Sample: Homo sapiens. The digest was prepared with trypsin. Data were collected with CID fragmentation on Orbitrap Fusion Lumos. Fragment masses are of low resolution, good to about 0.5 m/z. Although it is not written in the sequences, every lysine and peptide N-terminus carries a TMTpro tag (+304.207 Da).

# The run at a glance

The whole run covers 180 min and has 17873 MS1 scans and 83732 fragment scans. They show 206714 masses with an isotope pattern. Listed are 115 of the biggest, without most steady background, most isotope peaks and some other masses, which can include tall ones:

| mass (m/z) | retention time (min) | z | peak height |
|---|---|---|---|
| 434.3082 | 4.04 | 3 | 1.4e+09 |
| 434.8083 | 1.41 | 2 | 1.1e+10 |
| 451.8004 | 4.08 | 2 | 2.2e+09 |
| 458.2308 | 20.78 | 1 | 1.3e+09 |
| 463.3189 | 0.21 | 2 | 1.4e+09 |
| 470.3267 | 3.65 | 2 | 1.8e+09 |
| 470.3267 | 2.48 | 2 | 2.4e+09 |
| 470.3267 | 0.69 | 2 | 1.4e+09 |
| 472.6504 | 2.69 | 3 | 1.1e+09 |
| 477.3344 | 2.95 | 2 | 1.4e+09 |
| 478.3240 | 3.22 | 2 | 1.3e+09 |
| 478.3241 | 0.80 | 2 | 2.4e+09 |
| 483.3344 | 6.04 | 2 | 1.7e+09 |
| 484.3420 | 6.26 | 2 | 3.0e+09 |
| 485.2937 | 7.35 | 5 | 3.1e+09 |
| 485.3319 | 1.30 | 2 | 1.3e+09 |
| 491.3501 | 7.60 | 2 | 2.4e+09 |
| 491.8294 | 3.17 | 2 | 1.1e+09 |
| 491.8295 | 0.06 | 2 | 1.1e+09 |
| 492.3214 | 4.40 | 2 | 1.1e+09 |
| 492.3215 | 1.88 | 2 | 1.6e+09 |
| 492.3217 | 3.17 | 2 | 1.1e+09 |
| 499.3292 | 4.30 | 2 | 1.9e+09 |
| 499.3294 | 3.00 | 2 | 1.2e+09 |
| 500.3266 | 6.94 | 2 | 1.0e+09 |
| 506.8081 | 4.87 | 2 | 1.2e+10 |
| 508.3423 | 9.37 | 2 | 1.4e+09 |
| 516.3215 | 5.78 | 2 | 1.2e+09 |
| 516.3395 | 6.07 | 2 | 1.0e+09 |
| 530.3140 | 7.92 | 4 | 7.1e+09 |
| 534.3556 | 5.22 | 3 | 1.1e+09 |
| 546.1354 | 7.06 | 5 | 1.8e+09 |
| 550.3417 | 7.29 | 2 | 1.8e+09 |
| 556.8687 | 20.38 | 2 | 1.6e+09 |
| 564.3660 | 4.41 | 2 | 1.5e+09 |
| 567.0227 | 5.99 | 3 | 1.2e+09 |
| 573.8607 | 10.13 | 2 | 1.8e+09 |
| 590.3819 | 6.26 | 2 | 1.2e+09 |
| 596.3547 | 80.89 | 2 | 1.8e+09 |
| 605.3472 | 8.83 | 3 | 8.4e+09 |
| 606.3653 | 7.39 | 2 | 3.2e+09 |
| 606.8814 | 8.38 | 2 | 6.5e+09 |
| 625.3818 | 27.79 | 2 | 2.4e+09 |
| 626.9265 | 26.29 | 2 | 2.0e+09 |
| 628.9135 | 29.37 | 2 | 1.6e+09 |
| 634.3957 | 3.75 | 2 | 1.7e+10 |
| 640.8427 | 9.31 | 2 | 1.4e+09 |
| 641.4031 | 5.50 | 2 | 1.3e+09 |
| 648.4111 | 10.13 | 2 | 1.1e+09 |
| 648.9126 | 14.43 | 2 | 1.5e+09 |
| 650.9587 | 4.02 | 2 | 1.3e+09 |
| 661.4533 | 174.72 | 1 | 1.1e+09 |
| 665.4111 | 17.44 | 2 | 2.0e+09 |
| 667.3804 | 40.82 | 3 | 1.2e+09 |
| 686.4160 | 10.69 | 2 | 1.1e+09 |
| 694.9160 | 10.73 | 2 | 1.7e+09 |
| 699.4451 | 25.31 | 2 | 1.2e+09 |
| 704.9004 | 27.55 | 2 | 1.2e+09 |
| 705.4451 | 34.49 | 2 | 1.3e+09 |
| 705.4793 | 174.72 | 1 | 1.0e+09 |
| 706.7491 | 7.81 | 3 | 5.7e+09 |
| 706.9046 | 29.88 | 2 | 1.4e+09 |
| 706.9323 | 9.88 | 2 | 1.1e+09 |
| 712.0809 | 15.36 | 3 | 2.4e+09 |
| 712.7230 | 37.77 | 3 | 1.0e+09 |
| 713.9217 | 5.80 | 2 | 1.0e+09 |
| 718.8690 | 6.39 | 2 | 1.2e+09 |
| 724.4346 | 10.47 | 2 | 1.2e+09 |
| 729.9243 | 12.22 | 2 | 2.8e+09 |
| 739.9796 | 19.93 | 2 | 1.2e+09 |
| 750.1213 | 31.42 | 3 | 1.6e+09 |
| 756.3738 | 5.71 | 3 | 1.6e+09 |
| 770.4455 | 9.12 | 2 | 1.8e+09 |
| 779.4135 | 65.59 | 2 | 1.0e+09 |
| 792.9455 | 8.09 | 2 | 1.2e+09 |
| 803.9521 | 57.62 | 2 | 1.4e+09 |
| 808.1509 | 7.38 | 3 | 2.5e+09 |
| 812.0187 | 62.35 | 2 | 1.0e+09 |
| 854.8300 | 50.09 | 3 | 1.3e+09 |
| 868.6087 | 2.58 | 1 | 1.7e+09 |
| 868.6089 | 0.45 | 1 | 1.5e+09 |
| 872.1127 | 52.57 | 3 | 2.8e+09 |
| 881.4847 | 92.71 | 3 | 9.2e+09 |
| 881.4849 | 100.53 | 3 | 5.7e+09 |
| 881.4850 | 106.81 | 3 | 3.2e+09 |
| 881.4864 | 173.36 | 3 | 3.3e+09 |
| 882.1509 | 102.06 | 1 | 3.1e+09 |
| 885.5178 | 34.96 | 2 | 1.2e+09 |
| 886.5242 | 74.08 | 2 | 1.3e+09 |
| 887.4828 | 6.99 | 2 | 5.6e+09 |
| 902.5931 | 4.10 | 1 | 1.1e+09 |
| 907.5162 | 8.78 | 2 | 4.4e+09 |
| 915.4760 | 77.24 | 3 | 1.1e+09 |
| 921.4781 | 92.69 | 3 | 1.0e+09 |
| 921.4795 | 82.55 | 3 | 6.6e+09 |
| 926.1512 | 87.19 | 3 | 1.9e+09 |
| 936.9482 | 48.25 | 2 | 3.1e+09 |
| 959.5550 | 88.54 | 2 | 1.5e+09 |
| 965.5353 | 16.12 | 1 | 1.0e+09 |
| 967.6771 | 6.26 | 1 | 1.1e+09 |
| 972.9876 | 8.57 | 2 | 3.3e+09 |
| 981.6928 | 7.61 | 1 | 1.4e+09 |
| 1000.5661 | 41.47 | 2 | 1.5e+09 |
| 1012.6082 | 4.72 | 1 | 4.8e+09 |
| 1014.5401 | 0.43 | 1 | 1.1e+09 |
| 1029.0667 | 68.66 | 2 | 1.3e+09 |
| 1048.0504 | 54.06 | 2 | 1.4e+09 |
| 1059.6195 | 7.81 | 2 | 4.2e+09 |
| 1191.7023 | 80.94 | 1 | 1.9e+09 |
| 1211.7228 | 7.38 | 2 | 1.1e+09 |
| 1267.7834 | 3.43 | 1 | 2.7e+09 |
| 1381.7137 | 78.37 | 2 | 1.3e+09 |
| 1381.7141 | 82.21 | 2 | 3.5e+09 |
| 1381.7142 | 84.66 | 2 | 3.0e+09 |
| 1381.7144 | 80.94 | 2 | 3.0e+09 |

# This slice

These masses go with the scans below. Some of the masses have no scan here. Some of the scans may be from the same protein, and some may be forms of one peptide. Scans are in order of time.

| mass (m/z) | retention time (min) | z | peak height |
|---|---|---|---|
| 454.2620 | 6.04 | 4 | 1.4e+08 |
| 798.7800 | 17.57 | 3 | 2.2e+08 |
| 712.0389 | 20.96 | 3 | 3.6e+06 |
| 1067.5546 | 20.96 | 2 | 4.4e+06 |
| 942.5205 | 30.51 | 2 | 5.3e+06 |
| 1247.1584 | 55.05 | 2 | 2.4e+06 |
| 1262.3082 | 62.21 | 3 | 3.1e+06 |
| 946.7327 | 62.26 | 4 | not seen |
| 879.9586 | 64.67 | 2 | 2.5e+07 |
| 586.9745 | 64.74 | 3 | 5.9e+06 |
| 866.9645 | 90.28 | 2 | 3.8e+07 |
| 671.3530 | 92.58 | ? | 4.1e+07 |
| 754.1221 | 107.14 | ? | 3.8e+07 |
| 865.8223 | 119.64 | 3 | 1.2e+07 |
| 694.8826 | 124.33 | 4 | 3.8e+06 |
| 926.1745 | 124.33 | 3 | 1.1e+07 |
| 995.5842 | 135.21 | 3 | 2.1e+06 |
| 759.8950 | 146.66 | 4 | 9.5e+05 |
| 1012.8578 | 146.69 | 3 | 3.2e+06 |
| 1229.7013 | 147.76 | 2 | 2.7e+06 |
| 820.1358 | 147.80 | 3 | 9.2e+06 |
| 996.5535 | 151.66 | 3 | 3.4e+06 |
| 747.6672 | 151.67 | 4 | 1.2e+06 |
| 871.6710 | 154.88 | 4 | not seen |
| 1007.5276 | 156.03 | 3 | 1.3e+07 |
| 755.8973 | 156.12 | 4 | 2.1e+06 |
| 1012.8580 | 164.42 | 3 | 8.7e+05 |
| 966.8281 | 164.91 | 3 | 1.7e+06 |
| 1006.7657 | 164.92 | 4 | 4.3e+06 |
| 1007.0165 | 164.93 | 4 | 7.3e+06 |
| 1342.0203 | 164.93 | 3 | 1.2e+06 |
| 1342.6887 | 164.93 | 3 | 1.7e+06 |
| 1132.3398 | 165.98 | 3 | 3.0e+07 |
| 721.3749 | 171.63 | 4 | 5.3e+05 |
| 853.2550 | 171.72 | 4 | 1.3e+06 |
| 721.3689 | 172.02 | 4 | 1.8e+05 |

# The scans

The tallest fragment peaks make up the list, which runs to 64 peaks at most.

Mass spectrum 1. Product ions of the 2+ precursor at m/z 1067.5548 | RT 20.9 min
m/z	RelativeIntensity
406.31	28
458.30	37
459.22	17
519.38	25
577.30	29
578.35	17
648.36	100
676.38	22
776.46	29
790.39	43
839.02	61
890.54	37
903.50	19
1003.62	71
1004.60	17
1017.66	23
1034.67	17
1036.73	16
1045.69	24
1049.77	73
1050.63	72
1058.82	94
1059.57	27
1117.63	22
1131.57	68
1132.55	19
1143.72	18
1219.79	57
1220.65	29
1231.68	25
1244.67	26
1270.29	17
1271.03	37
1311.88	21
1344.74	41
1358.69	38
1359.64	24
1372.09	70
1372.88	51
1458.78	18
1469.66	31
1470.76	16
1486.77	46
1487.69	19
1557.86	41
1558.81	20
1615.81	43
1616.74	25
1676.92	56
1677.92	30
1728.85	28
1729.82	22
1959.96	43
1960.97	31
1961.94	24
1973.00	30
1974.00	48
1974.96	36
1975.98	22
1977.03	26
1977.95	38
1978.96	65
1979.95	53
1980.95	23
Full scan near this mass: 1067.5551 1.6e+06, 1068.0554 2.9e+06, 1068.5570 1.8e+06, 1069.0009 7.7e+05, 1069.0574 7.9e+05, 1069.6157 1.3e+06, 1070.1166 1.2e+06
Putative peptide: TIEQNINNLNVSEADR
Estimated confidence: 99%
Alternatives: none
From: Condensin complex subunit 2 (NCAPH, Q15003)
Peak identities: 406.31 = b1 | 519.38 = b2 | 577.30 = y5 | 648.36 = b3 | 676.38 = y6 | 776.46 = b4 | 790.39 = y7 | 890.54 = b5 | 903.50 = y8 | 1003.62 = b6 | 1004.60 = b6 isotope | 1017.66 = y9 | 1058.82 = parent-18(2+) | 1117.63 = b7 | 1131.57 = y10 | 1132.55 = y10 isotope | 1231.68 = b8 | 1244.67 = y11 | 1344.74 = b9 | 1358.69 = y12 | 1359.64 = y12 isotope | 1458.78 = b10 | 1486.77 = y13 | 1487.69 = y13 isotope | 1557.86 = b11 | 1558.81 = b11 isotope | 1615.81 = y14 | 1616.74 = y14 isotope | 1728.85 = y15 | 1729.82 = y15 isotope | 1959.96 = b15 | 1960.97 = b15 isotope

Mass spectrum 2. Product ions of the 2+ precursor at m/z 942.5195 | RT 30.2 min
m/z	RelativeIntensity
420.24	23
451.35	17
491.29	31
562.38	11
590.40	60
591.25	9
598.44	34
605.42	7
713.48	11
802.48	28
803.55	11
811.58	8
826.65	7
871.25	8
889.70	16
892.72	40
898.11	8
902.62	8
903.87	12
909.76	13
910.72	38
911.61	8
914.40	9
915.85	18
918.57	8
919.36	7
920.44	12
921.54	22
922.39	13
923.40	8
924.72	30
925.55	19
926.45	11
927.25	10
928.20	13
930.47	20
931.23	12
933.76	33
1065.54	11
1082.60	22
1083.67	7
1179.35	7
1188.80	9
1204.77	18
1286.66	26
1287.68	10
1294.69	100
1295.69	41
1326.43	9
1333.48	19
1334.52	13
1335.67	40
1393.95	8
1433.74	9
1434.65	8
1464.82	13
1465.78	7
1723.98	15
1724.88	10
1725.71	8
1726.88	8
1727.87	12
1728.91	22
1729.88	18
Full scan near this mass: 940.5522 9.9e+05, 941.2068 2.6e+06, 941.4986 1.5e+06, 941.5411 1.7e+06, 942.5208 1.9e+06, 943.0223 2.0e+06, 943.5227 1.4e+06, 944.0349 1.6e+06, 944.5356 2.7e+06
Putative peptide: DAVPDQQLDFK
Estimated confidence: 99%
Alternatives: none
From: Putative ATP-dependent RNA helicase DHX57 (DHX57, Q6P158)
Peak identities: 420.24 = b1 | 451.35 = y1 | 491.29 = b2 | 562.38 = a3 | 590.40 = b3 | 591.25 = b3 isotope | 598.44 = y2 | 713.48 = y3 | 802.48 = b5 | 803.55 = b5 isotope | 826.65 = y4 | 902.62 = a6 | 930.47 = b6 | 933.76 = parent-18(2+) | 1082.60 = y6 | 1083.67 = y6 isotope | 1286.66 = b9 | 1287.68 = b9 isotope | 1294.69 = y8 | 1295.69 = y8 isotope | 1393.95 = y9 | 1433.74 = b10 | 1434.65 = b10 isotope | 1464.82 = y10 | 1465.78 = y10 isotope

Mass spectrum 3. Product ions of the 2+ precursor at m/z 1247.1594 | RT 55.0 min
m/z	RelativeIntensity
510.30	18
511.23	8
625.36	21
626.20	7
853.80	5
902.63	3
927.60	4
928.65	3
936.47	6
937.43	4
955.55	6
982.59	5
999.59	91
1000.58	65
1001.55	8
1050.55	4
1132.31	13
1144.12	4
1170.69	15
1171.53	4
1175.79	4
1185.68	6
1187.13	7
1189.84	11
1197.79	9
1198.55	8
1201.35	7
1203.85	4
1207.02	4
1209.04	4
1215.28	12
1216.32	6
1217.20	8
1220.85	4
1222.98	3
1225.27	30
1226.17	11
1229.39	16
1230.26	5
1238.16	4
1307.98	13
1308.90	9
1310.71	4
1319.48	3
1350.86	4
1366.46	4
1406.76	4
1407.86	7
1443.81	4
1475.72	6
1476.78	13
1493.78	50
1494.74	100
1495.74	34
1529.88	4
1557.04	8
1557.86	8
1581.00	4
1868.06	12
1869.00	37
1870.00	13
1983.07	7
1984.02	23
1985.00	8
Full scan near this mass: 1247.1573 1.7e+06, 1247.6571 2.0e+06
Putative peptide: RPTPQDSPIFLPVDDTSFR selected as M+1
Estimated confidence: 90%
Alternatives: none
From: Fatty acid synthase (FASN, P49327)
Peak identities: 510.30 = y4 | 511.23 = y4 isotope | 625.36 = y5 | 626.20 = y5 isotope | 936.47 = y8 | 937.43 = y8 isotope | 982.59 = b6-17 | 999.59 = b6 | 1000.58 = b6 isotope | 1406.76 = y12 | 1443.81 = b10 | 1475.72 = y13-18 | 1476.78 = y13-17 | 1493.78 = y13 | 1557.04 = b11 | 1557.86 = b11 isotope | 1868.06 = b14 | 1983.07 = b15

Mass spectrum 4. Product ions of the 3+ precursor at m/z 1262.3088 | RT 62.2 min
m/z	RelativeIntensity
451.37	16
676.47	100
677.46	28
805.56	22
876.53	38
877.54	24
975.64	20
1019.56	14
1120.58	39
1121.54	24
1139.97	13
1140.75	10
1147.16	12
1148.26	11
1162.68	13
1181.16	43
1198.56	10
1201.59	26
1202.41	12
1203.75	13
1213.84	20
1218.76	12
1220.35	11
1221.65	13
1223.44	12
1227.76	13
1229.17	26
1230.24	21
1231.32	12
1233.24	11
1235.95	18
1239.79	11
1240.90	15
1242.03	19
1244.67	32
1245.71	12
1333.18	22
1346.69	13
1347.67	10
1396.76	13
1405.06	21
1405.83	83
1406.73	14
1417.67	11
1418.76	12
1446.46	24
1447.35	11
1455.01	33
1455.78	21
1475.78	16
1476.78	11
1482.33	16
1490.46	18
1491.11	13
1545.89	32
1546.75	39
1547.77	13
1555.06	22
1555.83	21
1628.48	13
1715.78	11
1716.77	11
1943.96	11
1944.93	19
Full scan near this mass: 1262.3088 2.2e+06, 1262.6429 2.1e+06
Putative peptide: TAQQNGDTPEAQ[Deamidated]GLDITTYGESNLVAEPQK
Estimated confidence: 35%
Alternatives: TAQQNGDTPEAQGLDITTYGESN[Deamidated]LVAEPQK (confidence 30%); TAQQNGDTPEAQGLDITTYGESNLVAEPQK selected as M+1 (confidence 15%)
From: Condensin complex subunit 2 (NCAPH, Q15003)
Peak identities for the first candidate: 451.37 = y1 | 676.47 = y3 | 677.46 = y3 isotope | 805.56 = y4 | 876.53 = y5 | 877.54 = y5 isotope | 975.64 = y6 | 1019.56 = b7 | 1120.58 = b8 | 1121.54 = b8 isotope | 1220.35 = y20(2+) | 1239.79 = b21-18(2+) | 1333.18 = y22(2+) | 1346.69 = b10 | 1347.67 = b10 isotope | 1396.76 = b24-18(2+) | 1405.83 = b24(2+) | 1417.67 = b11 | 1418.76 = y10 | 1446.46 = b25-18(2+) | 1455.01 = b25(2+) | 1475.78 = y11 | 1476.78 = y11 isotope | 1491.11 = b26(2+) | 1546.75 = b12 | 1547.77 = b12 isotope | 1944.93 = b16

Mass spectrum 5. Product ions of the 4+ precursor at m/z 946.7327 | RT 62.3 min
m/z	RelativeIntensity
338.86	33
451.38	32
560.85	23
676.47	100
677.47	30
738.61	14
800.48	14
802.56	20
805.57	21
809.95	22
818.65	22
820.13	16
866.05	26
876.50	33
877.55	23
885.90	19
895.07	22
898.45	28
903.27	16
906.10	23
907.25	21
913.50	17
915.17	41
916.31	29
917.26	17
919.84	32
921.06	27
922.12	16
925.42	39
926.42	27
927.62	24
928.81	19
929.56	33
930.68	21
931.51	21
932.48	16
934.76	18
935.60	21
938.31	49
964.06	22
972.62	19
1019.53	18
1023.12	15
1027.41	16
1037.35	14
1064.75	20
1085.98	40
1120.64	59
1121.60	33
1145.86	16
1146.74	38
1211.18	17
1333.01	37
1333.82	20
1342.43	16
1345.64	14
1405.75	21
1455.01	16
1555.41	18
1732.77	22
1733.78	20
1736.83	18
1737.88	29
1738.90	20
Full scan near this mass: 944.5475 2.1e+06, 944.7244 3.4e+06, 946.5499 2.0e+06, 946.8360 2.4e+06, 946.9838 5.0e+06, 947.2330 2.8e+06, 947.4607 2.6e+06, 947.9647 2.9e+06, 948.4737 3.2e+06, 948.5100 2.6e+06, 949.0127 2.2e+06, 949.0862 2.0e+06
Putative peptide: TAQQNGDTPEAQGLDITTYGESNLVAEPQK
Estimated confidence: 90%
Alternatives: none
From: Condensin complex subunit 2 (NCAPH, Q15003)
Peak identities: 338.86 = y3(2+) | 451.38 = y1 | 676.47 = y3 | 677.47 = y3 isotope | 738.61 = y11(2+) | 805.57 = y4 | 820.13 = y12(2+) | 876.50 = y5 | 877.55 = y5 isotope | 972.62 = b16(2+) | 1019.53 = b7 | 1023.12 = b17(2+) | 1064.75 = b18-18(2+) | 1120.64 = b8 | 1121.60 = b8 isotope | 1333.01 = y22(2+) | 1455.01 = b25(2+)

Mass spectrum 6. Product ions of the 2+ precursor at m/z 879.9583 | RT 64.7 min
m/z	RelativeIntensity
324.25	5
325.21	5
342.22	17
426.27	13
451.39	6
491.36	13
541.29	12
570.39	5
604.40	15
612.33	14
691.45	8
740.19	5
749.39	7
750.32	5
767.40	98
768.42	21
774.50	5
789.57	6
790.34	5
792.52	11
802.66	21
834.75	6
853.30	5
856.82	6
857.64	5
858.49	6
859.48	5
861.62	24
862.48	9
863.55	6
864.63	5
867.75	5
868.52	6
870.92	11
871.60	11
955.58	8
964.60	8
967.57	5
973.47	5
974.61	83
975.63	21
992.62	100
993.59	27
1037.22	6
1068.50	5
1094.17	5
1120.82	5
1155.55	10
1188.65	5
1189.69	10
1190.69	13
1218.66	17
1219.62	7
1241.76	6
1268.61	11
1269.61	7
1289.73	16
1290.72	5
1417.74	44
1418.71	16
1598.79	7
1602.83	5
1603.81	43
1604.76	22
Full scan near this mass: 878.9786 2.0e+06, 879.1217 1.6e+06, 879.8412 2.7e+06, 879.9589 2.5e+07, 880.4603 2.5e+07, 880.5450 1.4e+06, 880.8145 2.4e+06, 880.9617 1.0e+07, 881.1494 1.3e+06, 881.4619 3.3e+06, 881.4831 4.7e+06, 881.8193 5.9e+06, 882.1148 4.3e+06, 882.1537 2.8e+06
Putative peptide: WLSTSIPEAQWH
Estimated confidence: 99%
Alternatives: none
From: Fatty acid synthase (FASN, P49327)
Peak identities: 324.25 = y2-18 | 342.22 = y2 | 491.36 = b1 | 541.29 = y4 | 604.40 = b2 | 691.45 = b3 | 749.39 = y6-18 | 767.40 = y6 | 768.42 = y6 isotope | 774.50 = b4-18 | 792.52 = b4 | 861.62 = b5-18 | 870.92 = parent-18(2+) | 964.60 = a6 | 967.57 = y8 | 974.61 = b6-18 | 975.63 = b6-18 isotope | 992.62 = b6 | 993.59 = b6 isotope | 1068.50 = y9 | 1155.55 = y10 | 1190.69 = a8 | 1218.66 = b8 | 1219.62 = b8 isotope | 1268.61 = y11 | 1269.61 = y11 isotope | 1289.73 = b9 | 1290.72 = b9 isotope | 1417.74 = b10 | 1418.71 = b10 isotope | 1603.81 = b11 | 1604.76 = b11 isotope

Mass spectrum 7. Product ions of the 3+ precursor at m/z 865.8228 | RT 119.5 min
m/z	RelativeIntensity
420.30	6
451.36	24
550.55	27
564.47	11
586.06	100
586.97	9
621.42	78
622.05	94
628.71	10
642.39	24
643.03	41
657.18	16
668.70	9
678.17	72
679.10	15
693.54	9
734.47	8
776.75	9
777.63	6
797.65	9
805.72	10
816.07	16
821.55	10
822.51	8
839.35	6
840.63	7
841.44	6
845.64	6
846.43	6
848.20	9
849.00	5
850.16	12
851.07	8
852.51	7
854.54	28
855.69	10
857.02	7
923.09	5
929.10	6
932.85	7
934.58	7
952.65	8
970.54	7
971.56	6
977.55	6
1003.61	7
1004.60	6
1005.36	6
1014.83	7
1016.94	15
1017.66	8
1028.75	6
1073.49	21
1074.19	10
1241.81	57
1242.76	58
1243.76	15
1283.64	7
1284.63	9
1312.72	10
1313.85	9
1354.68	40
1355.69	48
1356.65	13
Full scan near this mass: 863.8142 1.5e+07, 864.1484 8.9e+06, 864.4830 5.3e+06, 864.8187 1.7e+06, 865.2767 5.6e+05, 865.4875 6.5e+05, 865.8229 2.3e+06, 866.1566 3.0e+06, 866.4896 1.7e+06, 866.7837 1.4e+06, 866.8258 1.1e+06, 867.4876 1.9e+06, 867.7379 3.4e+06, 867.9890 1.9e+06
Putative peptide: HSYFMEAIAPPLLQELK
Estimated confidence: 99%
Alternatives: none
From: Fatty acid synthase (FASN, P49327)
Peak identities: 420.30 = b4(2+) | 451.36 = y1 | 550.55 = b6(2+) | 564.47 = y2 | 586.06 = b7(2+) | 621.42 = y8(2+) | 642.39 = b8(2+) | 657.18 = y9(2+) | 678.17 = b9(2+) | 693.54 = y3 | 821.55 = y4 | 839.35 = b4 | 934.58 = y5 | 970.54 = b5 | 1016.94 = b15(2+) | 1073.49 = b16(2+) | 1241.81 = y8 | 1283.64 = b8 | 1312.72 = y9 | 1313.85 = y9 isotope | 1354.68 = b9

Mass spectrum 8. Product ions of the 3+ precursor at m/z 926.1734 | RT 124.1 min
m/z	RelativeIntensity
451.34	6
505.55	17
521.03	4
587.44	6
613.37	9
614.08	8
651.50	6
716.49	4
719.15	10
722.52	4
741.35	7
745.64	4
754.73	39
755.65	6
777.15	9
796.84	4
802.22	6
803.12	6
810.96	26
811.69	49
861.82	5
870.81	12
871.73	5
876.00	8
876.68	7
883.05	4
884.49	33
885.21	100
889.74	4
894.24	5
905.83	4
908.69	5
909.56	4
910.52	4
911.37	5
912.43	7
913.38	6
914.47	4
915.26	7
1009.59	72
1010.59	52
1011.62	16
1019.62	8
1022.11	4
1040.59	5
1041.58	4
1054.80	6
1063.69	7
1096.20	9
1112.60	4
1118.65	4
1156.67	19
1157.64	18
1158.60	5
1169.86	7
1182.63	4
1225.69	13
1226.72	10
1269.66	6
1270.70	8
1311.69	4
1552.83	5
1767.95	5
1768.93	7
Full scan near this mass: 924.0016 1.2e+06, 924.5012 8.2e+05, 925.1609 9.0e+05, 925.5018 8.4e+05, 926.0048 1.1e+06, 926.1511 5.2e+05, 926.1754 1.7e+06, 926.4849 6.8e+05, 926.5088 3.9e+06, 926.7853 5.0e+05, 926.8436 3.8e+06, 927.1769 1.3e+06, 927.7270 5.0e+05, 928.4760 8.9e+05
Putative peptide: LHLSGIDANPNALFPPVEFPAPR
Estimated confidence: 99%
Alternatives: none
From: Fatty acid synthase (FASN, P49327)
Peak identities: 505.55 = y9(2+) | 521.03 = b7(2+) | 587.44 = y5 | 613.37 = b9(2+) | 716.49 = y6 | 719.15 = b11(2+) or y13-18(2+) | 754.73 = b12(2+) | 810.96 = b13(2+) | 884.49 = b14(2+) | 912.43 = y8 | 1009.59 = y9 | 1010.59 = y9 isotope | 1022.11 = b17-18(2+) | 1040.59 = b7 | 1041.58 = b7 isotope | 1156.67 = y10 | 1225.69 = b9 | 1226.72 = b9 isotope | 1269.66 = y11 | 1767.95 = b14

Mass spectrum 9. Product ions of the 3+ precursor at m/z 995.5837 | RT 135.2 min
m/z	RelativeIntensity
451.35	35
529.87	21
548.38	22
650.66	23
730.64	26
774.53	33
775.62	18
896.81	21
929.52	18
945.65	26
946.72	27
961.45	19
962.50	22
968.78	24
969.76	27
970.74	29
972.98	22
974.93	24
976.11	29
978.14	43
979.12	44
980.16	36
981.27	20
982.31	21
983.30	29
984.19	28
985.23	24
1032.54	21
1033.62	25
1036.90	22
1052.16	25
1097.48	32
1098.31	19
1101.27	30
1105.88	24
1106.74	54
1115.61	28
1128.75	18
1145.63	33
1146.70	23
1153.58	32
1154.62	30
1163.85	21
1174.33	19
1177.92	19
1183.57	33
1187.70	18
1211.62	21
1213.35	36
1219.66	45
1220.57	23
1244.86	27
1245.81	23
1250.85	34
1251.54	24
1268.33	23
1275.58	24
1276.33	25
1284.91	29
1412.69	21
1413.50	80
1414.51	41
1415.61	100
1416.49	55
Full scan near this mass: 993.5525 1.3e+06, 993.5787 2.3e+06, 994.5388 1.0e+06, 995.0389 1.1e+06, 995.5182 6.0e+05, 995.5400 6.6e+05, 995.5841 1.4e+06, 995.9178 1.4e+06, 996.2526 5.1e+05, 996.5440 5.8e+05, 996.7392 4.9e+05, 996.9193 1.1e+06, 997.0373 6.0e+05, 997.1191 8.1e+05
Putative peptide: LQLN[Deamidated]GNLQLELAQVLAQERPK
Estimated confidence: 60%
Alternatives: none
From: Fatty acid synthase (FASN, P49327), if the peptide is right
Peak identities: 451.35 = y1 | 548.38 = y2 | 774.53 = b4 | 775.62 = b4 isotope | 945.65 = b6 | 961.45 = y5 | 1032.54 = y6 | 1128.75 = y7-17 | 1145.63 = y7 | 1146.70 = y7 isotope | 1163.85 = y18(2+) | 1219.66 = b19(2+) | 1244.86 = y8 | 1245.81 = y8 isotope

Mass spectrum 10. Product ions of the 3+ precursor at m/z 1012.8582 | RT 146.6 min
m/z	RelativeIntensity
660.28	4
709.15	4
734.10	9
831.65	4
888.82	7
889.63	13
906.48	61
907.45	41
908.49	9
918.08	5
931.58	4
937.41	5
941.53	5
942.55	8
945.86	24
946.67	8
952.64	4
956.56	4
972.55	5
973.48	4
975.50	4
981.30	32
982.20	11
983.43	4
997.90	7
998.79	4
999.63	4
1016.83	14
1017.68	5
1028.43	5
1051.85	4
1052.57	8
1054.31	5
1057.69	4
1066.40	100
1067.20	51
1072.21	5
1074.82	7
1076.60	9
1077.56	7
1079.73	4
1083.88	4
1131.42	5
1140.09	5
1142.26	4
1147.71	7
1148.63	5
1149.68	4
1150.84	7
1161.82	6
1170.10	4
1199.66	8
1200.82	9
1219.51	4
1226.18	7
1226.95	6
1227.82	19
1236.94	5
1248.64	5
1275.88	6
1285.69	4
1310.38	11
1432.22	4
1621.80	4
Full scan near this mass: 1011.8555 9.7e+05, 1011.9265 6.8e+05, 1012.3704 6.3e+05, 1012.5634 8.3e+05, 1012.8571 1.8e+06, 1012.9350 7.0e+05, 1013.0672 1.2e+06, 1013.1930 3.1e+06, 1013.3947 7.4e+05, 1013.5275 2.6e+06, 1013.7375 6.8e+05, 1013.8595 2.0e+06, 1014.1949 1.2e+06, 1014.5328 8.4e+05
Putative peptide: HSQDLAFLSMLNDIAAVPATAM[Oxidation]PFR
Estimated confidence: 90%
Alternatives: none
From: Fatty acid synthase (FASN, P49327)
Peak identities: 831.65 = b12(2+) | 906.48 = y8 | 907.45 = y8 isotope | 945.86 = b14(2+) | 956.56 = b6 | 981.30 = b15(2+) | 1016.83 = b16(2+) | 1066.40 = b17(2+) | 1076.60 = y10 | 1077.56 = y10 isotope | 1147.71 = y11 | 1148.63 = y11 isotope | 1199.66 = b8-17 | 1200.82 = b20(2+) | 1285.69 = b9-18

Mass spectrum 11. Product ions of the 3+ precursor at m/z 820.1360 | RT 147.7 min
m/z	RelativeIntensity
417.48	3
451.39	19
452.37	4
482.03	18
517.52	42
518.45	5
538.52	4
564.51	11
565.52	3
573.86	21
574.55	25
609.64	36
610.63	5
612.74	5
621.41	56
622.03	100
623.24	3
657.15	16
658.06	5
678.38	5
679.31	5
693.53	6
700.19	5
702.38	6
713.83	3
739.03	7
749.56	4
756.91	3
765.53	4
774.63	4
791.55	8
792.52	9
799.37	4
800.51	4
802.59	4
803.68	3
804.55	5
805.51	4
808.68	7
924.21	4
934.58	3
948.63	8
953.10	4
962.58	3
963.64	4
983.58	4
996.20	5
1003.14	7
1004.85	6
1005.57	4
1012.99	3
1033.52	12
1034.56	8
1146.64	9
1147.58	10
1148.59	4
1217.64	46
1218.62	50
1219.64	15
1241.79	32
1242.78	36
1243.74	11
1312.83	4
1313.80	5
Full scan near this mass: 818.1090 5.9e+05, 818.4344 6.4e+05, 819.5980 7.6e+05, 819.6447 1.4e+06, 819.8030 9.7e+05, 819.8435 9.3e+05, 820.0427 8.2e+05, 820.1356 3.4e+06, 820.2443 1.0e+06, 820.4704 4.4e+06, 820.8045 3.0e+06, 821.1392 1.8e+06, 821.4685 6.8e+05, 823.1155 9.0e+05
Compared with scan 7, the neutral mass is about 137.06 Da lighter. The peaks in common include scan 7's y1, y2, y3, y5, y8, y8(2+), y9 and y9(2+). Moved by the same mass, divided by the ion's charge: scan 7's b4 to 702.38 (b3 here), b6(2+) to 482.03 (b5(2+) here), b7(2+) to 517.52 (b6(2+) here), b8 to 1146.64 (b7 here), b8(2+) to 573.86 (b7(2+) here).
Putative peptide: SYFMEAIAPPLLQELK
Estimated confidence: 99%
Alternatives: none
From: Fatty acid synthase (FASN, P49327)
Peak identities: 451.39 = y1 | 452.37 = y1 isotope | 482.03 = b5(2+) | 517.52 = b6(2+) | 564.51 = y2 | 565.52 = y2 isotope | 573.86 = b7(2+) | 609.64 = b8(2+) | 621.41 = y8(2+) | 657.15 = y9(2+) | 693.53 = y3 | 702.38 = b3 | 934.58 = y5 | 962.58 = b5 | 1005.57 = a6 | 1033.52 = b6 | 1034.56 = b6 isotope | 1146.64 = b7 | 1217.64 = b8 | 1241.79 = y8 | 1312.83 = y9

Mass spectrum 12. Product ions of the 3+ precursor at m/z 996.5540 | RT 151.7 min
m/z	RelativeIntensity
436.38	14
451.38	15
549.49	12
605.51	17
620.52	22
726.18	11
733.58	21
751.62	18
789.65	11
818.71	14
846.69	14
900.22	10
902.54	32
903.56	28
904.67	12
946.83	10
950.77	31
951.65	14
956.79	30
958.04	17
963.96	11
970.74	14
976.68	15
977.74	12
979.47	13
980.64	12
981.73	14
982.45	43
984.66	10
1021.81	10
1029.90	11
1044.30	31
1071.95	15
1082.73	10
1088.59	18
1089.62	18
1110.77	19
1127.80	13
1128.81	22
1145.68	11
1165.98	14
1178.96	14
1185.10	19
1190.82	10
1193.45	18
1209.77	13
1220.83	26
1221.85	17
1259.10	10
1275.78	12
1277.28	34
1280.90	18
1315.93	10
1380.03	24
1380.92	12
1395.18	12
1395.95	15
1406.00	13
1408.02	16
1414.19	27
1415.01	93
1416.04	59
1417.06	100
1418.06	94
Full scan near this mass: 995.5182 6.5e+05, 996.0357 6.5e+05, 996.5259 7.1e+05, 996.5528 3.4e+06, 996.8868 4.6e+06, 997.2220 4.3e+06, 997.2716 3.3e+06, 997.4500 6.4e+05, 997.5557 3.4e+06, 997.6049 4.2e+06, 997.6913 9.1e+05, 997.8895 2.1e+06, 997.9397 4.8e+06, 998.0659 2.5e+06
Putative peptide: MIAILTENYGGKWPFWLSPR
Estimated confidence: 99%
Alternatives: none
From: Threonine--tRNA ligase 1, cytoplasmic (TARS1, P26639)
Peak identities: 436.38 = b1 | 549.49 = b2 | 620.52 = b3 | 733.58 = b4 | 789.65 = y10(2+) | 846.69 = b5 | 902.54 = y7 | 950.77 = b12(2+) | 956.79 = y13(2+) | 1071.95 = y15(2+) | 1088.59 = y8 | 1165.98 = b15(2+) | 1185.10 = y17(2+) | 1190.82 = b8 | 1259.10 = b16(2+)

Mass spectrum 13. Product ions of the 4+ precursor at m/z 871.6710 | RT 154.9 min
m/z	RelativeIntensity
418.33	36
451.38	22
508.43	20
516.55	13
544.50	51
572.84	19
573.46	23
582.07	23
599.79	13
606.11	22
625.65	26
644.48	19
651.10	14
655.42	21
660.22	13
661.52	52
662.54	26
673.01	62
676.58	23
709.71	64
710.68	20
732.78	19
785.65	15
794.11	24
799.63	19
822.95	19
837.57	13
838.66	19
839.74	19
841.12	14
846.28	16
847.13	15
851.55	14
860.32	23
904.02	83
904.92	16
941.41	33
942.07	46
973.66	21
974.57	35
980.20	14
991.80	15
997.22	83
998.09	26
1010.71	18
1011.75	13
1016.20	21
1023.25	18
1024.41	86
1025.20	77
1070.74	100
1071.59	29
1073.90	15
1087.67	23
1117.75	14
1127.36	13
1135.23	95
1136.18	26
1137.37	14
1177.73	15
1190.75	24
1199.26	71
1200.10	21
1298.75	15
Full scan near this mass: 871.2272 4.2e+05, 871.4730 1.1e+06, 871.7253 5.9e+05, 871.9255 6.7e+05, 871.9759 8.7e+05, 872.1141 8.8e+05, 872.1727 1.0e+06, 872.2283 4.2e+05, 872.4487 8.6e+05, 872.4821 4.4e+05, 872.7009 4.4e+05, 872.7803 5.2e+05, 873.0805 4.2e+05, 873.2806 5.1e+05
Putative peptide: LPESENLQEFWDNLIGGVDM[Oxidation]VTDDDRR
Estimated confidence: 99%
Alternatives: none
From: Fatty acid synthase (FASN, P49327)
Peak identities: 418.33 = b1 | 644.48 = b3 | 676.58 = y12(2+) or y5 | 732.78 = y13(2+) | 837.57 = y21(3+) or y15-18(2+) | 904.02 = y16(2+) | 974.57 = b6 | 997.22 = y17(2+) | 1010.71 = b14(2+) | 1070.74 = y18(2+) | 1087.67 = b7 | 1135.23 = y19(2+) | 1199.26 = y20(2+)

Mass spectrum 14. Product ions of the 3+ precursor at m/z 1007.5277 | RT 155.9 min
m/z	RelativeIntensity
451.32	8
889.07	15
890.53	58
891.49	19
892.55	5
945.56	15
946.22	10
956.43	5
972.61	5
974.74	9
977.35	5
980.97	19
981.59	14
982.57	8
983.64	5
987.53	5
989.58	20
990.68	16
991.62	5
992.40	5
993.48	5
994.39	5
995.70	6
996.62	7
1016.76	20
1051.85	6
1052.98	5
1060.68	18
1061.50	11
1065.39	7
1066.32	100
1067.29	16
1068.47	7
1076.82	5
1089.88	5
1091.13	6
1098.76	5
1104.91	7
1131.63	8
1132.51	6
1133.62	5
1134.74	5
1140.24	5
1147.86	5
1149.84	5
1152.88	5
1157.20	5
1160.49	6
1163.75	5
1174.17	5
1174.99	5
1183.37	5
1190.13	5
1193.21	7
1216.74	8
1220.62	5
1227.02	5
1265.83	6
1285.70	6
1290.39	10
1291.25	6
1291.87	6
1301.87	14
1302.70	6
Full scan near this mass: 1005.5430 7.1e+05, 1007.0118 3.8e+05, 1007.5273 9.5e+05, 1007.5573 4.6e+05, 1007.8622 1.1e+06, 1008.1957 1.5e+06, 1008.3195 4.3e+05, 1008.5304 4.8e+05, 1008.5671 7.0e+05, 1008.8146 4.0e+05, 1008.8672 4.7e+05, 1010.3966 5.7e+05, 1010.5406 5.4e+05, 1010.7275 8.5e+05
Compared with scan 10, this peptide measures about 15.99 Da lighter. Recurring here: that scan's b14(2+), b15(2+), b16(2+) and b17(2+). Moved by the same mass: scan 10's y8 to 890.53, y10 to 1060.68, y11 to 1131.63.
Putative peptide: HSQDLAFLSMLNDIAAVPATAMPFR
Estimated confidence: 90%
Alternatives: none
From: Fatty acid synthase (FASN, P49327)
Peak identities: 889.07 = b13(2+) | 890.53 = y8 | 891.49 = y8 isotope | 945.56 = b14(2+) | 980.97 = b15(2+) | 989.58 = y9 | 990.68 = y9 isotope | 1016.76 = b16(2+) | 1060.68 = y10 | 1061.50 = y10 isotope | 1066.32 = b17(2+) | 1131.63 = y11 | 1132.51 = y11 isotope | 1216.74 = b8 | 1285.70 = b9-18 | 1290.39 = y24(2+) | 1301.87 = b22(2+)

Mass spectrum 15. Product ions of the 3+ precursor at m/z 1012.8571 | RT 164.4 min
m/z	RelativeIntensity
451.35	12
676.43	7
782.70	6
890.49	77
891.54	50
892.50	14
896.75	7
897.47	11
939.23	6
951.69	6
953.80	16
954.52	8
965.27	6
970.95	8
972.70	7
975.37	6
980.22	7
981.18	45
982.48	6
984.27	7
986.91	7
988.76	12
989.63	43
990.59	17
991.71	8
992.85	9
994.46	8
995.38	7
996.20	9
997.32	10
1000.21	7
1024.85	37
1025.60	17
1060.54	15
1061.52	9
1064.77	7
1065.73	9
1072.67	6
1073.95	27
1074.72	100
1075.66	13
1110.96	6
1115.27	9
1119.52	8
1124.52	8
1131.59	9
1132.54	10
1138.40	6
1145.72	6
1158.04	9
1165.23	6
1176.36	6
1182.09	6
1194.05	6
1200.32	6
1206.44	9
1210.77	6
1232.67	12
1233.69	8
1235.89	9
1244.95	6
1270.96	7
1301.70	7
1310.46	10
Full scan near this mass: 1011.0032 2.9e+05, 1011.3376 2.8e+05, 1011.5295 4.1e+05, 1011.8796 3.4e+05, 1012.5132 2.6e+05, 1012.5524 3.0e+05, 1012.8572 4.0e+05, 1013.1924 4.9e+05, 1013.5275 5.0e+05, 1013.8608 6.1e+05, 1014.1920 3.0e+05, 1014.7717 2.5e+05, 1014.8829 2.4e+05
Putative peptide: H[Oxidation]SQDLAFLSMLNDIAAVPATAMPFR
Estimated confidence: 35%
Alternatives: none
From: Fatty acid synthase (FASN, P49327), if the peptide is right
Peak identities: 451.35 = b5(2+) | 890.49 = y8 | 891.54 = y8 isotope | 953.80 = b14(2+) | 954.52 = b6-18 | 989.63 = y9 | 990.59 = y9 isotope | 1024.85 = b16(2+) | 1060.54 = y10 | 1061.52 = y10 isotope | 1073.95 = b17(2+) | 1119.52 = b7 | 1131.59 = y11 | 1158.04 = b19(2+) | 1232.67 = b8 | 1233.69 = b8 isotope | 1301.70 = b9-18

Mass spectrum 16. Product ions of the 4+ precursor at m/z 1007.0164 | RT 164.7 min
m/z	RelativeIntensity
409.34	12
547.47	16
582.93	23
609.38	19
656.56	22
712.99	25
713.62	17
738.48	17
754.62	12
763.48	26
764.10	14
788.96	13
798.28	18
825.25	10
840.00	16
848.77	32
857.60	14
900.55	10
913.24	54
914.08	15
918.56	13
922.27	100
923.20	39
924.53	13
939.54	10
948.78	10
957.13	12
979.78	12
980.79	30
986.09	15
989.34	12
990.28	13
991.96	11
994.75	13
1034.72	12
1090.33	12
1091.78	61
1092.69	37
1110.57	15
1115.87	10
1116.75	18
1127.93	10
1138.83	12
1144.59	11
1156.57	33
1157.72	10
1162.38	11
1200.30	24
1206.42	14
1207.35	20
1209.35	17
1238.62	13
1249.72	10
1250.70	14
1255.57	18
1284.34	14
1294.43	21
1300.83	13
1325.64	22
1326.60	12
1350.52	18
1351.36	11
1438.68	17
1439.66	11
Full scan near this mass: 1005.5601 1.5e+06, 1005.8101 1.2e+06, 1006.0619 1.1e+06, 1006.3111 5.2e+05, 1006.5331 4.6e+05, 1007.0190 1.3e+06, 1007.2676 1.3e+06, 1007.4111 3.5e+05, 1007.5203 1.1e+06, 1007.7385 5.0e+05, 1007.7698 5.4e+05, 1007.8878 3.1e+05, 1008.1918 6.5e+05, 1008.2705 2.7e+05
Putative peptide: GHPLGDIVAFLTSTEPQYGQGILSQDAWESLFSR selected as M+1
Estimated confidence: 75%
Alternatives: GHPLGDIVAFLTSTEPQYGQ[Deamidated]GILSQDAWESLFSR (confidence 10%)
Either deamidation, or the instrument picked a heavier isotope.
From: Fatty acid synthase (FASN, P49327)
Peak identities for the first candidate: 409.34 = y3 | 547.47 = b8(2+) | 582.93 = b9(2+) | 609.38 = y5 | 656.56 = b10(2+) | 712.99 = b11(2+) | 738.48 = y6 | 763.48 = b12(2+) | 857.60 = b14(2+) | 922.27 = b15(2+) | 924.53 = y7 | 994.75 = b7 | 1091.78 = y19(2+) | 1110.57 = y9 | 1144.59 = b19(2+) | 1238.62 = y10 | 1300.83 = y23(2+) | 1325.64 = y11 | 1326.60 = y11 isotope | 1350.52 = b23(2+) | 1438.68 = y12 | 1439.66 = y12 isotope

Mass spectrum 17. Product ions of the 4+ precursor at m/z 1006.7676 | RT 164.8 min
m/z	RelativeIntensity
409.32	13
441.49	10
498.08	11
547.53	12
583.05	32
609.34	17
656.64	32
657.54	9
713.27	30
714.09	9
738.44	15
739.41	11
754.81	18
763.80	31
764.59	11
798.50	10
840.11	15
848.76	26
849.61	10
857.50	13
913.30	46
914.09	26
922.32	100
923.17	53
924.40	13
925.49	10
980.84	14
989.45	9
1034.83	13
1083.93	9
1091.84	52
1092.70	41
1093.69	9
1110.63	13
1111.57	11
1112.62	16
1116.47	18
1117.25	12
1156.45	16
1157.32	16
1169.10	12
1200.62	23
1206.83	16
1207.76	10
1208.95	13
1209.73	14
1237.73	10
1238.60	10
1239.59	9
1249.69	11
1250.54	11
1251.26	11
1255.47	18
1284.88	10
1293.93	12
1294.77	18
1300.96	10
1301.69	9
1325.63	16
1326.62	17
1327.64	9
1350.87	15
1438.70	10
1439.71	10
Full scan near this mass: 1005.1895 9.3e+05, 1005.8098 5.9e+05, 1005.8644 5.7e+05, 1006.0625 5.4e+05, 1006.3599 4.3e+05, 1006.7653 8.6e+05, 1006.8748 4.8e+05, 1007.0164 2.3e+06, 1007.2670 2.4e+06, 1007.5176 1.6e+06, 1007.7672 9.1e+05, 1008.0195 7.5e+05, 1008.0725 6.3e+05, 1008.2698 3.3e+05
Putative peptide: GHPLGDIVAFLTSTEPQYGQGILSQDAWESLFSR
Estimated confidence: 99%
Alternatives: none
From: Fatty acid synthase (FASN, P49327)
Peak identities: 409.32 = y3 | 441.49 = b6(2+) | 547.53 = b8(2+) | 583.05 = b9(2+) | 609.34 = y5 | 656.64 = b10(2+) | 713.27 = b11(2+) | 738.44 = y6 | 763.80 = b12(2+) | 857.50 = b14(2+) | 922.32 = b15(2+) | 1034.83 = b17(2+) | 1091.84 = y19(2+) | 1110.63 = y9 | 1111.57 = y9 isotope | 1116.47 = b18(2+) | 1156.45 = y20(2+) | 1206.83 = y21(2+) | 1208.95 = b20(2+) | 1238.60 = y10 | 1239.59 = y10 isotope | 1284.88 = b22-18(2+) | 1293.93 = b22(2+) | 1300.96 = y23(2+) | 1325.63 = y11 | 1438.70 = y12 | 1439.71 = y12 isotope

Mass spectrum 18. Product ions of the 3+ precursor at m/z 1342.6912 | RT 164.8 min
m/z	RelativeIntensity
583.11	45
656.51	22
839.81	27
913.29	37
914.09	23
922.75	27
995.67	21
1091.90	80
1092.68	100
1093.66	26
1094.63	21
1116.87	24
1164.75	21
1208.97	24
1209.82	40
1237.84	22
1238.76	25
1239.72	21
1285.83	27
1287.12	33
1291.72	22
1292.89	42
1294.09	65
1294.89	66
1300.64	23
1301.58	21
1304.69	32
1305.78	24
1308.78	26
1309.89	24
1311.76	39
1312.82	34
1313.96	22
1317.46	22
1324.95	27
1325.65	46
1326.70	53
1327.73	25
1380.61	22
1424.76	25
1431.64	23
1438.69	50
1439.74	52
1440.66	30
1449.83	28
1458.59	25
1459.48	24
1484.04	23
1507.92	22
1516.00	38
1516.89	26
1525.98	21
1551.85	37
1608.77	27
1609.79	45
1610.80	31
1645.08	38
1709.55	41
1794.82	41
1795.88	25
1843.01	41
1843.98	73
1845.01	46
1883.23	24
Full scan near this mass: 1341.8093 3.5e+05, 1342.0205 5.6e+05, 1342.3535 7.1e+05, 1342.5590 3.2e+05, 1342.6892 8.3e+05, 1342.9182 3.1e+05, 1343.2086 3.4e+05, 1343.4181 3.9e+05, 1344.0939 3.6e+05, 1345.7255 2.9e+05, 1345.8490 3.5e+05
Putative peptide: GHPLGDIVAFLTSTEPQYGQGILSQDAWESLFSR selected as M+2
Estimated confidence: 50%
Alternatives: GHPLGDIVAFLTSTEPQYGQ[Deamidated]GILSQDAWESLFSR selected as M+1 (confidence 30%); GHPLGDIVAFLTSTEPQ[Deamidated]YGQGILSQDAWESLFSR selected as M+1 (confidence 5%)
Either deamidation, or the instrument picked a heavier isotope.
From: Fatty acid synthase (FASN, P49327)
Peak identities for the first candidate: 583.11 = b9(2+) | 656.51 = b10(2+) | 1091.90 = y19(2+) | 1164.75 = b9 | 1208.97 = b20(2+) | 1291.72 = y23-18(2+) | 1294.09 = b22(2+) | 1300.64 = y23(2+) | 1311.76 = b10 | 1312.82 = b10 isotope | 1325.65 = y11 | 1424.76 = b11 | 1438.69 = y12 | 1439.74 = y12 isotope | 1507.92 = b12-18 | 1516.00 = y27(2+) | 1525.98 = b12 | 1551.85 = y13 | 1608.77 = y14 | 1843.01 = b15

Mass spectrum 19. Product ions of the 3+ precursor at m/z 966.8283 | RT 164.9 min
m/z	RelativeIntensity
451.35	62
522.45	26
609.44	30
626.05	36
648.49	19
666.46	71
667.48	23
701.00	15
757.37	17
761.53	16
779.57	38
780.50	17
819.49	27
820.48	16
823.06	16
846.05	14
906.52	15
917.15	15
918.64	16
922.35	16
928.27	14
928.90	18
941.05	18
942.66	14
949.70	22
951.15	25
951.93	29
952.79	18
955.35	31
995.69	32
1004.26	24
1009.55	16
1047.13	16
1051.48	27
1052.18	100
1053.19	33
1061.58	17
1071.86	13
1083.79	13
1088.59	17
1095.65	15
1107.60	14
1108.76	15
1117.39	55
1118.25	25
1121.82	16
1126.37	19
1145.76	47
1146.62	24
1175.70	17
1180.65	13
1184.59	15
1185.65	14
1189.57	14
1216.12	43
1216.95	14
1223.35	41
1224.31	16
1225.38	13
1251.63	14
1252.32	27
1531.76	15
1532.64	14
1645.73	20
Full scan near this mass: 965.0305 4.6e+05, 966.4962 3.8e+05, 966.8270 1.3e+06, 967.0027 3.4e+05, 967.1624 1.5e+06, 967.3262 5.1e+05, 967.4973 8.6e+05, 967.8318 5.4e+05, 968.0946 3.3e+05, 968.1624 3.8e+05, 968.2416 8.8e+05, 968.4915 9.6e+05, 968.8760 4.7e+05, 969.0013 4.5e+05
Putative peptide: DNWVSFMDTMLQM[Oxidation]SILGSAK
Estimated confidence: 95%
Alternatives: none
From: Fatty acid synthase (FASN, P49327)
Peak identities: 451.35 = y1 | 522.45 = y2 | 609.44 = y3 | 648.49 = y4-18 | 666.46 = y4 | 667.48 = y4 isotope | 757.37 = b10-18(2+) | 761.53 = y5-18 | 779.57 = y5 | 780.50 = y5 isotope | 819.49 = b4 | 820.48 = b4 isotope | 823.06 = b11(2+) | 906.52 = b5 | 1004.26 = b14(2+) | 1117.39 = b16(2+) | 1145.76 = b17(2+) | 1184.59 = b7 | 1185.65 = b7 isotope | 1531.76 = b10 | 1532.64 = b10 isotope

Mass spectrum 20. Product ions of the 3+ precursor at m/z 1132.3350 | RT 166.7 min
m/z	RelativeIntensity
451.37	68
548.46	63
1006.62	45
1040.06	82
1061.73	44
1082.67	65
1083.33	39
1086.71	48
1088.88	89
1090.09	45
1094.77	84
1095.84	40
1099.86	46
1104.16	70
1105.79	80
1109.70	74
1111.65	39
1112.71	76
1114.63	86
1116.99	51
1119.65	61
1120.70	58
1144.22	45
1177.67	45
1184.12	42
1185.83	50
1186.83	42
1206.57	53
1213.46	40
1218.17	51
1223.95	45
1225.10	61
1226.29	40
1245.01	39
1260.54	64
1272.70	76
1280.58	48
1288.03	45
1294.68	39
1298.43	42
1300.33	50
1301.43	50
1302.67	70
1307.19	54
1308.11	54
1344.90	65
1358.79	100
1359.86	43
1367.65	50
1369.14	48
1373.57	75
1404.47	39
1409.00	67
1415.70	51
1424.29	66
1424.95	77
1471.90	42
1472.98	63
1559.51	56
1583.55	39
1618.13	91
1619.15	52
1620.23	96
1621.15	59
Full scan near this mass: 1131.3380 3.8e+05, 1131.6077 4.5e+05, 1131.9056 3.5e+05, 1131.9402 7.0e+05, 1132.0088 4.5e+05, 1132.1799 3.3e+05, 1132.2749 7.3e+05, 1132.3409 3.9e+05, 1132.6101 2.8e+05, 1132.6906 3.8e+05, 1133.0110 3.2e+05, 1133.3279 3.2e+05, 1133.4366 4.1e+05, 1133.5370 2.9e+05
Putative peptide: no reliable match

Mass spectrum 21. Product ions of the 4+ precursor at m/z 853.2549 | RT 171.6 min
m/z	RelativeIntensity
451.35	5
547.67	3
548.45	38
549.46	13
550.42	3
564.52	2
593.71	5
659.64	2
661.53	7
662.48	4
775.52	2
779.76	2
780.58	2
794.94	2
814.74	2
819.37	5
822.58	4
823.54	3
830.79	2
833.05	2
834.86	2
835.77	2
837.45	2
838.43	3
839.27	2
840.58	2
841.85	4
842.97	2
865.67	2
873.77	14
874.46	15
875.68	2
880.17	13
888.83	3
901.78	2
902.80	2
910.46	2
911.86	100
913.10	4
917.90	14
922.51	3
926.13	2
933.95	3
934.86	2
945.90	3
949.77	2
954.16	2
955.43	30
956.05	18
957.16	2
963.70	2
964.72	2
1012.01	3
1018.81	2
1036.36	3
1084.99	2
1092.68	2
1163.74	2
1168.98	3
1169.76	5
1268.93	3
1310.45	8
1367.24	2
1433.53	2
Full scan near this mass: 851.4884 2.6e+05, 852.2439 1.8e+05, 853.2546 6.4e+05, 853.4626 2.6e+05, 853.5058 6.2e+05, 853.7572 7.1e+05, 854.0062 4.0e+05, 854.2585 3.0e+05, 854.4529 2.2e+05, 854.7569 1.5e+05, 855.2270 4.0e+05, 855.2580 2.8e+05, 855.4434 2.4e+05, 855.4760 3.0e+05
Putative peptide: ALGLGVEQLP[Oxidation]VVFEDVVLHQATILPK
Estimated confidence: 40%
Alternatives: ALGLGVEQLPVVFEDVVLH[Oxidation]QATILPK (confidence 20%); MTGAIRKQLAAFLEGFYEIIPK selected as M+1 (confidence 10%)
From: Fatty acid synthase (FASN, P49327), if the peptide is right
Peak identities for the first candidate: 451.35 = y1 | 548.45 = y2 | 549.46 = y2 isotope | 661.53 = y3 | 822.58 = b13(2+) | 917.90 = y22(3+) | 956.05 = y23(3+) | 1169.76 = y18(2+)

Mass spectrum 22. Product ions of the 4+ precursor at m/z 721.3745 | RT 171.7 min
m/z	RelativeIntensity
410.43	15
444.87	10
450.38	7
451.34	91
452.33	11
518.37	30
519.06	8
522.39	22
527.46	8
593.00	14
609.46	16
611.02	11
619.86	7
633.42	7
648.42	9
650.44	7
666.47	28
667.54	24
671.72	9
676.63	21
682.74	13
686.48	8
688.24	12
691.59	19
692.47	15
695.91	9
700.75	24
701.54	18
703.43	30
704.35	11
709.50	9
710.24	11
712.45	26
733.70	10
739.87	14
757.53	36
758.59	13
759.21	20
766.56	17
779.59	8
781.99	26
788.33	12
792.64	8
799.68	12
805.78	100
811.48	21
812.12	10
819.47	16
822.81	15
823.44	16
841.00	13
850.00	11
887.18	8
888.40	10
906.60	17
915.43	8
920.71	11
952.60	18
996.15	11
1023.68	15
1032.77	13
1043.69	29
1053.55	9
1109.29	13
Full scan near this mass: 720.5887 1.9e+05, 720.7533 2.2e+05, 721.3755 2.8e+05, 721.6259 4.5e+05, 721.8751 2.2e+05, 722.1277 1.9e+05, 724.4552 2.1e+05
Against scan 19, the neutral mass is about 15.99 Da lighter. Recurring here: scan 19's b4, y1, y2, y3, y4 and y5. Shifted by that mass, divided by the ion's charge: that scan's b14(2+) to 996.15, b16(2+) to 1109.29.
Putative peptide: DNWVSFMDTMLQMSILGSAK
Estimated confidence: 99%
Alternatives: none
From: Fatty acid synthase (FASN, P49327)
Peak identities: 451.34 = y1 | 452.33 = y1 isotope | 522.39 = y2 | 527.46 = b6(2+) | 609.46 = y3 | 619.86 = y9(2+) | 648.42 = y4-18 | 650.44 = b8(2+) | 666.47 = y4 | 676.63 = y10(2+) | 703.43 = b3-17 | 704.35 = b3-17 isotope | 757.53 = b10-18(2+) | 766.56 = b10(2+) | 779.59 = y5 | 792.64 = y12(2+) | 819.47 = b4 | 850.00 = y13(2+) | 887.18 = b12(2+) | 906.60 = b5 or y14-18(2+) | 915.43 = y14(2+) | 952.60 = b13(2+) | 996.15 = b14(2+) | 1032.77 = y16(2+) | 1043.69 = b15-18(2+) | 1053.55 = b6 | 1109.29 = b16(2+)

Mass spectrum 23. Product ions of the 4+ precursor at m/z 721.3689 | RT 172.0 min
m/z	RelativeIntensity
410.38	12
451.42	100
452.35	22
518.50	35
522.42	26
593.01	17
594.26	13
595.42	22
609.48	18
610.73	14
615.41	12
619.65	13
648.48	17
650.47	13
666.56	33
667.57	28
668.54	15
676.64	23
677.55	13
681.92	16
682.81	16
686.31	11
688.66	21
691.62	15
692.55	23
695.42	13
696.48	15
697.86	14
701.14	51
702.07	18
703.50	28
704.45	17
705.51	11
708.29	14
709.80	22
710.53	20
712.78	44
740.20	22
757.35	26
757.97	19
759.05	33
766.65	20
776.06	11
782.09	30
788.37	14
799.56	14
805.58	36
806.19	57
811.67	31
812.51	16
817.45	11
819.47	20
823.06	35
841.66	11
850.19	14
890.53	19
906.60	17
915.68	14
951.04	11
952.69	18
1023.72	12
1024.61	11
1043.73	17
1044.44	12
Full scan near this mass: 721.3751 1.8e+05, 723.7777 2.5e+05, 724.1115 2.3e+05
Same precursor as scan 22 and at about the same time. Recurring here: that scan's b13(2+), y1, y2, y3, y4, y10(2+), y13(2+) and y14(2+).
Putative peptide: DNWVSFMDTMLQMSILGSAK
Estimated confidence: 90%
Alternatives: none
From: Fatty acid synthase (FASN, P49327)
Peak identities: 451.42 = y1 | 452.35 = y1 isotope | 522.42 = y2 | 609.48 = y3 | 648.48 = y4-18 | 666.56 = y4 | 676.64 = y10(2+) | 701.14 = b9(2+) | 766.65 = b10(2+) | 819.47 = b4 | 823.06 = b11(2+) | 850.19 = y13(2+) | 906.60 = b5 | 915.68 = y14(2+) | 952.69 = b13(2+)

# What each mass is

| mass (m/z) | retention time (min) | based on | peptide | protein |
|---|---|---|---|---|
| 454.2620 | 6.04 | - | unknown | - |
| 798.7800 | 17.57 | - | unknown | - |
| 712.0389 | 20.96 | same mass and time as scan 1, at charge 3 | TIEQNINNLNVSEADR | NCAPH |
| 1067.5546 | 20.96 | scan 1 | TIEQNINNLNVSEADR | NCAPH |
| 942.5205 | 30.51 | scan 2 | DAVPDQQLDFK | DHX57 |
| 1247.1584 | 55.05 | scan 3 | RPTPQDSPIFLPVDDTSFR selected as M+1 | FASN |
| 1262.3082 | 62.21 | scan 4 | TAQQNGDTPEAQ[Deamidated]GLDITTYGESNLVAEPQK (modification uncertain) | NCAPH |
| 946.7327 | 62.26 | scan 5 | TAQQNGDTPEAQGLDITTYGESNLVAEPQK | NCAPH |
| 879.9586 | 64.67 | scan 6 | WLSTSIPEAQWH | FASN |
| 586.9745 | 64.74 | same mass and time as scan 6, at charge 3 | WLSTSIPEAQWH | FASN |
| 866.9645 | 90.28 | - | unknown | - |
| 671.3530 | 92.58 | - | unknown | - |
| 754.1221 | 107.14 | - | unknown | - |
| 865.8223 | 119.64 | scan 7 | HSYFMEAIAPPLLQELK | FASN |
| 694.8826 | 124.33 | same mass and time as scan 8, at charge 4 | LHLSGIDANPNALFPPVEFPAPR | FASN |
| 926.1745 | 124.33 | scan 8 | LHLSGIDANPNALFPPVEFPAPR | FASN |
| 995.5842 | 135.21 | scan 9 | LQLN[Deamidated]GNLQLELAQVLAQERPK (uncertain) | FASN, if the peptide is right |
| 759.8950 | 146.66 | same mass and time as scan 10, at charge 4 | HSQDLAFLSMLNDIAAVPATAM[Oxidation]PFR | FASN |
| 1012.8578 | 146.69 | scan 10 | HSQDLAFLSMLNDIAAVPATAM[Oxidation]PFR | FASN |
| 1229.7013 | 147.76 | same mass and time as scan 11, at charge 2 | SYFMEAIAPPLLQELK | FASN |
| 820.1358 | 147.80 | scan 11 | SYFMEAIAPPLLQELK | FASN |
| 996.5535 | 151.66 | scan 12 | MIAILTENYGGKWPFWLSPR | TARS1 |
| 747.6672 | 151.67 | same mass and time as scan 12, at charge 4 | MIAILTENYGGKWPFWLSPR | TARS1 |
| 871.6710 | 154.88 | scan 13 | LPESENLQEFWDNLIGGVDM[Oxidation]VTDDDRR | FASN |
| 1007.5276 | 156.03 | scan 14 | HSQDLAFLSMLNDIAAVPATAMPFR | FASN |
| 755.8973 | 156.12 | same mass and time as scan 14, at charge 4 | HSQDLAFLSMLNDIAAVPATAMPFR | FASN |
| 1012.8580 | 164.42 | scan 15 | H[Oxidation]SQDLAFLSMLNDIAAVPATAMPFR (only a guess) | FASN, if the peptide is right |
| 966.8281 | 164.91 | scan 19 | DNWVSFMDTMLQM[Oxidation]SILGSAK | FASN |
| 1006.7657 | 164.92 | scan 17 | GHPLGDIVAFLTSTEPQYGQGILSQDAWESLFSR | FASN |
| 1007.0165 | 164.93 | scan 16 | GHPLGDIVAFLTSTEPQYGQGILSQDAWESLFSR selected as M+1 (uncertain) | FASN |
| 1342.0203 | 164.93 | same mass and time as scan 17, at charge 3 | GHPLGDIVAFLTSTEPQYGQGILSQDAWESLFSR | FASN |
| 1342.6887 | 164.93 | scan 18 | GHPLGDIVAFLTSTEPQYGQGILSQDAWESLFSR selected as M+2 (uncertain) | FASN |
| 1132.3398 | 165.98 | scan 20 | unknown | - |
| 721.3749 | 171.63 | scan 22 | DNWVSFMDTMLQMSILGSAK | FASN |
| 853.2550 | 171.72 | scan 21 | ALGLGVEQLP[Oxidation]VVFEDVVLHQATILPK (only a guess) | FASN, if the peptide is right |
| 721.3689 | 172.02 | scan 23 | DNWVSFMDTMLQMSILGSAK | FASN |

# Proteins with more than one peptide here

- Scans 1, 4 and 5: 2 peptides of Condensin complex subunit 2 (NCAPH, Q15003). These scans cover residues 222-237 and 598-627 of its 741 residues.
- Scans 3, 6, 7, 8, 10, 11, 13, 14, 16, 17, 18, 19, 22 and 23: 9 peptides of Fatty acid synthase (FASN, P49327). These scans cover residues 13-39, 444-468, 683-699, 712-723, 803-825, 1024-1043, 1350-1383 and 1405-1423 of its 2511 residues. Scans 9, 15 and 21 may belong here too.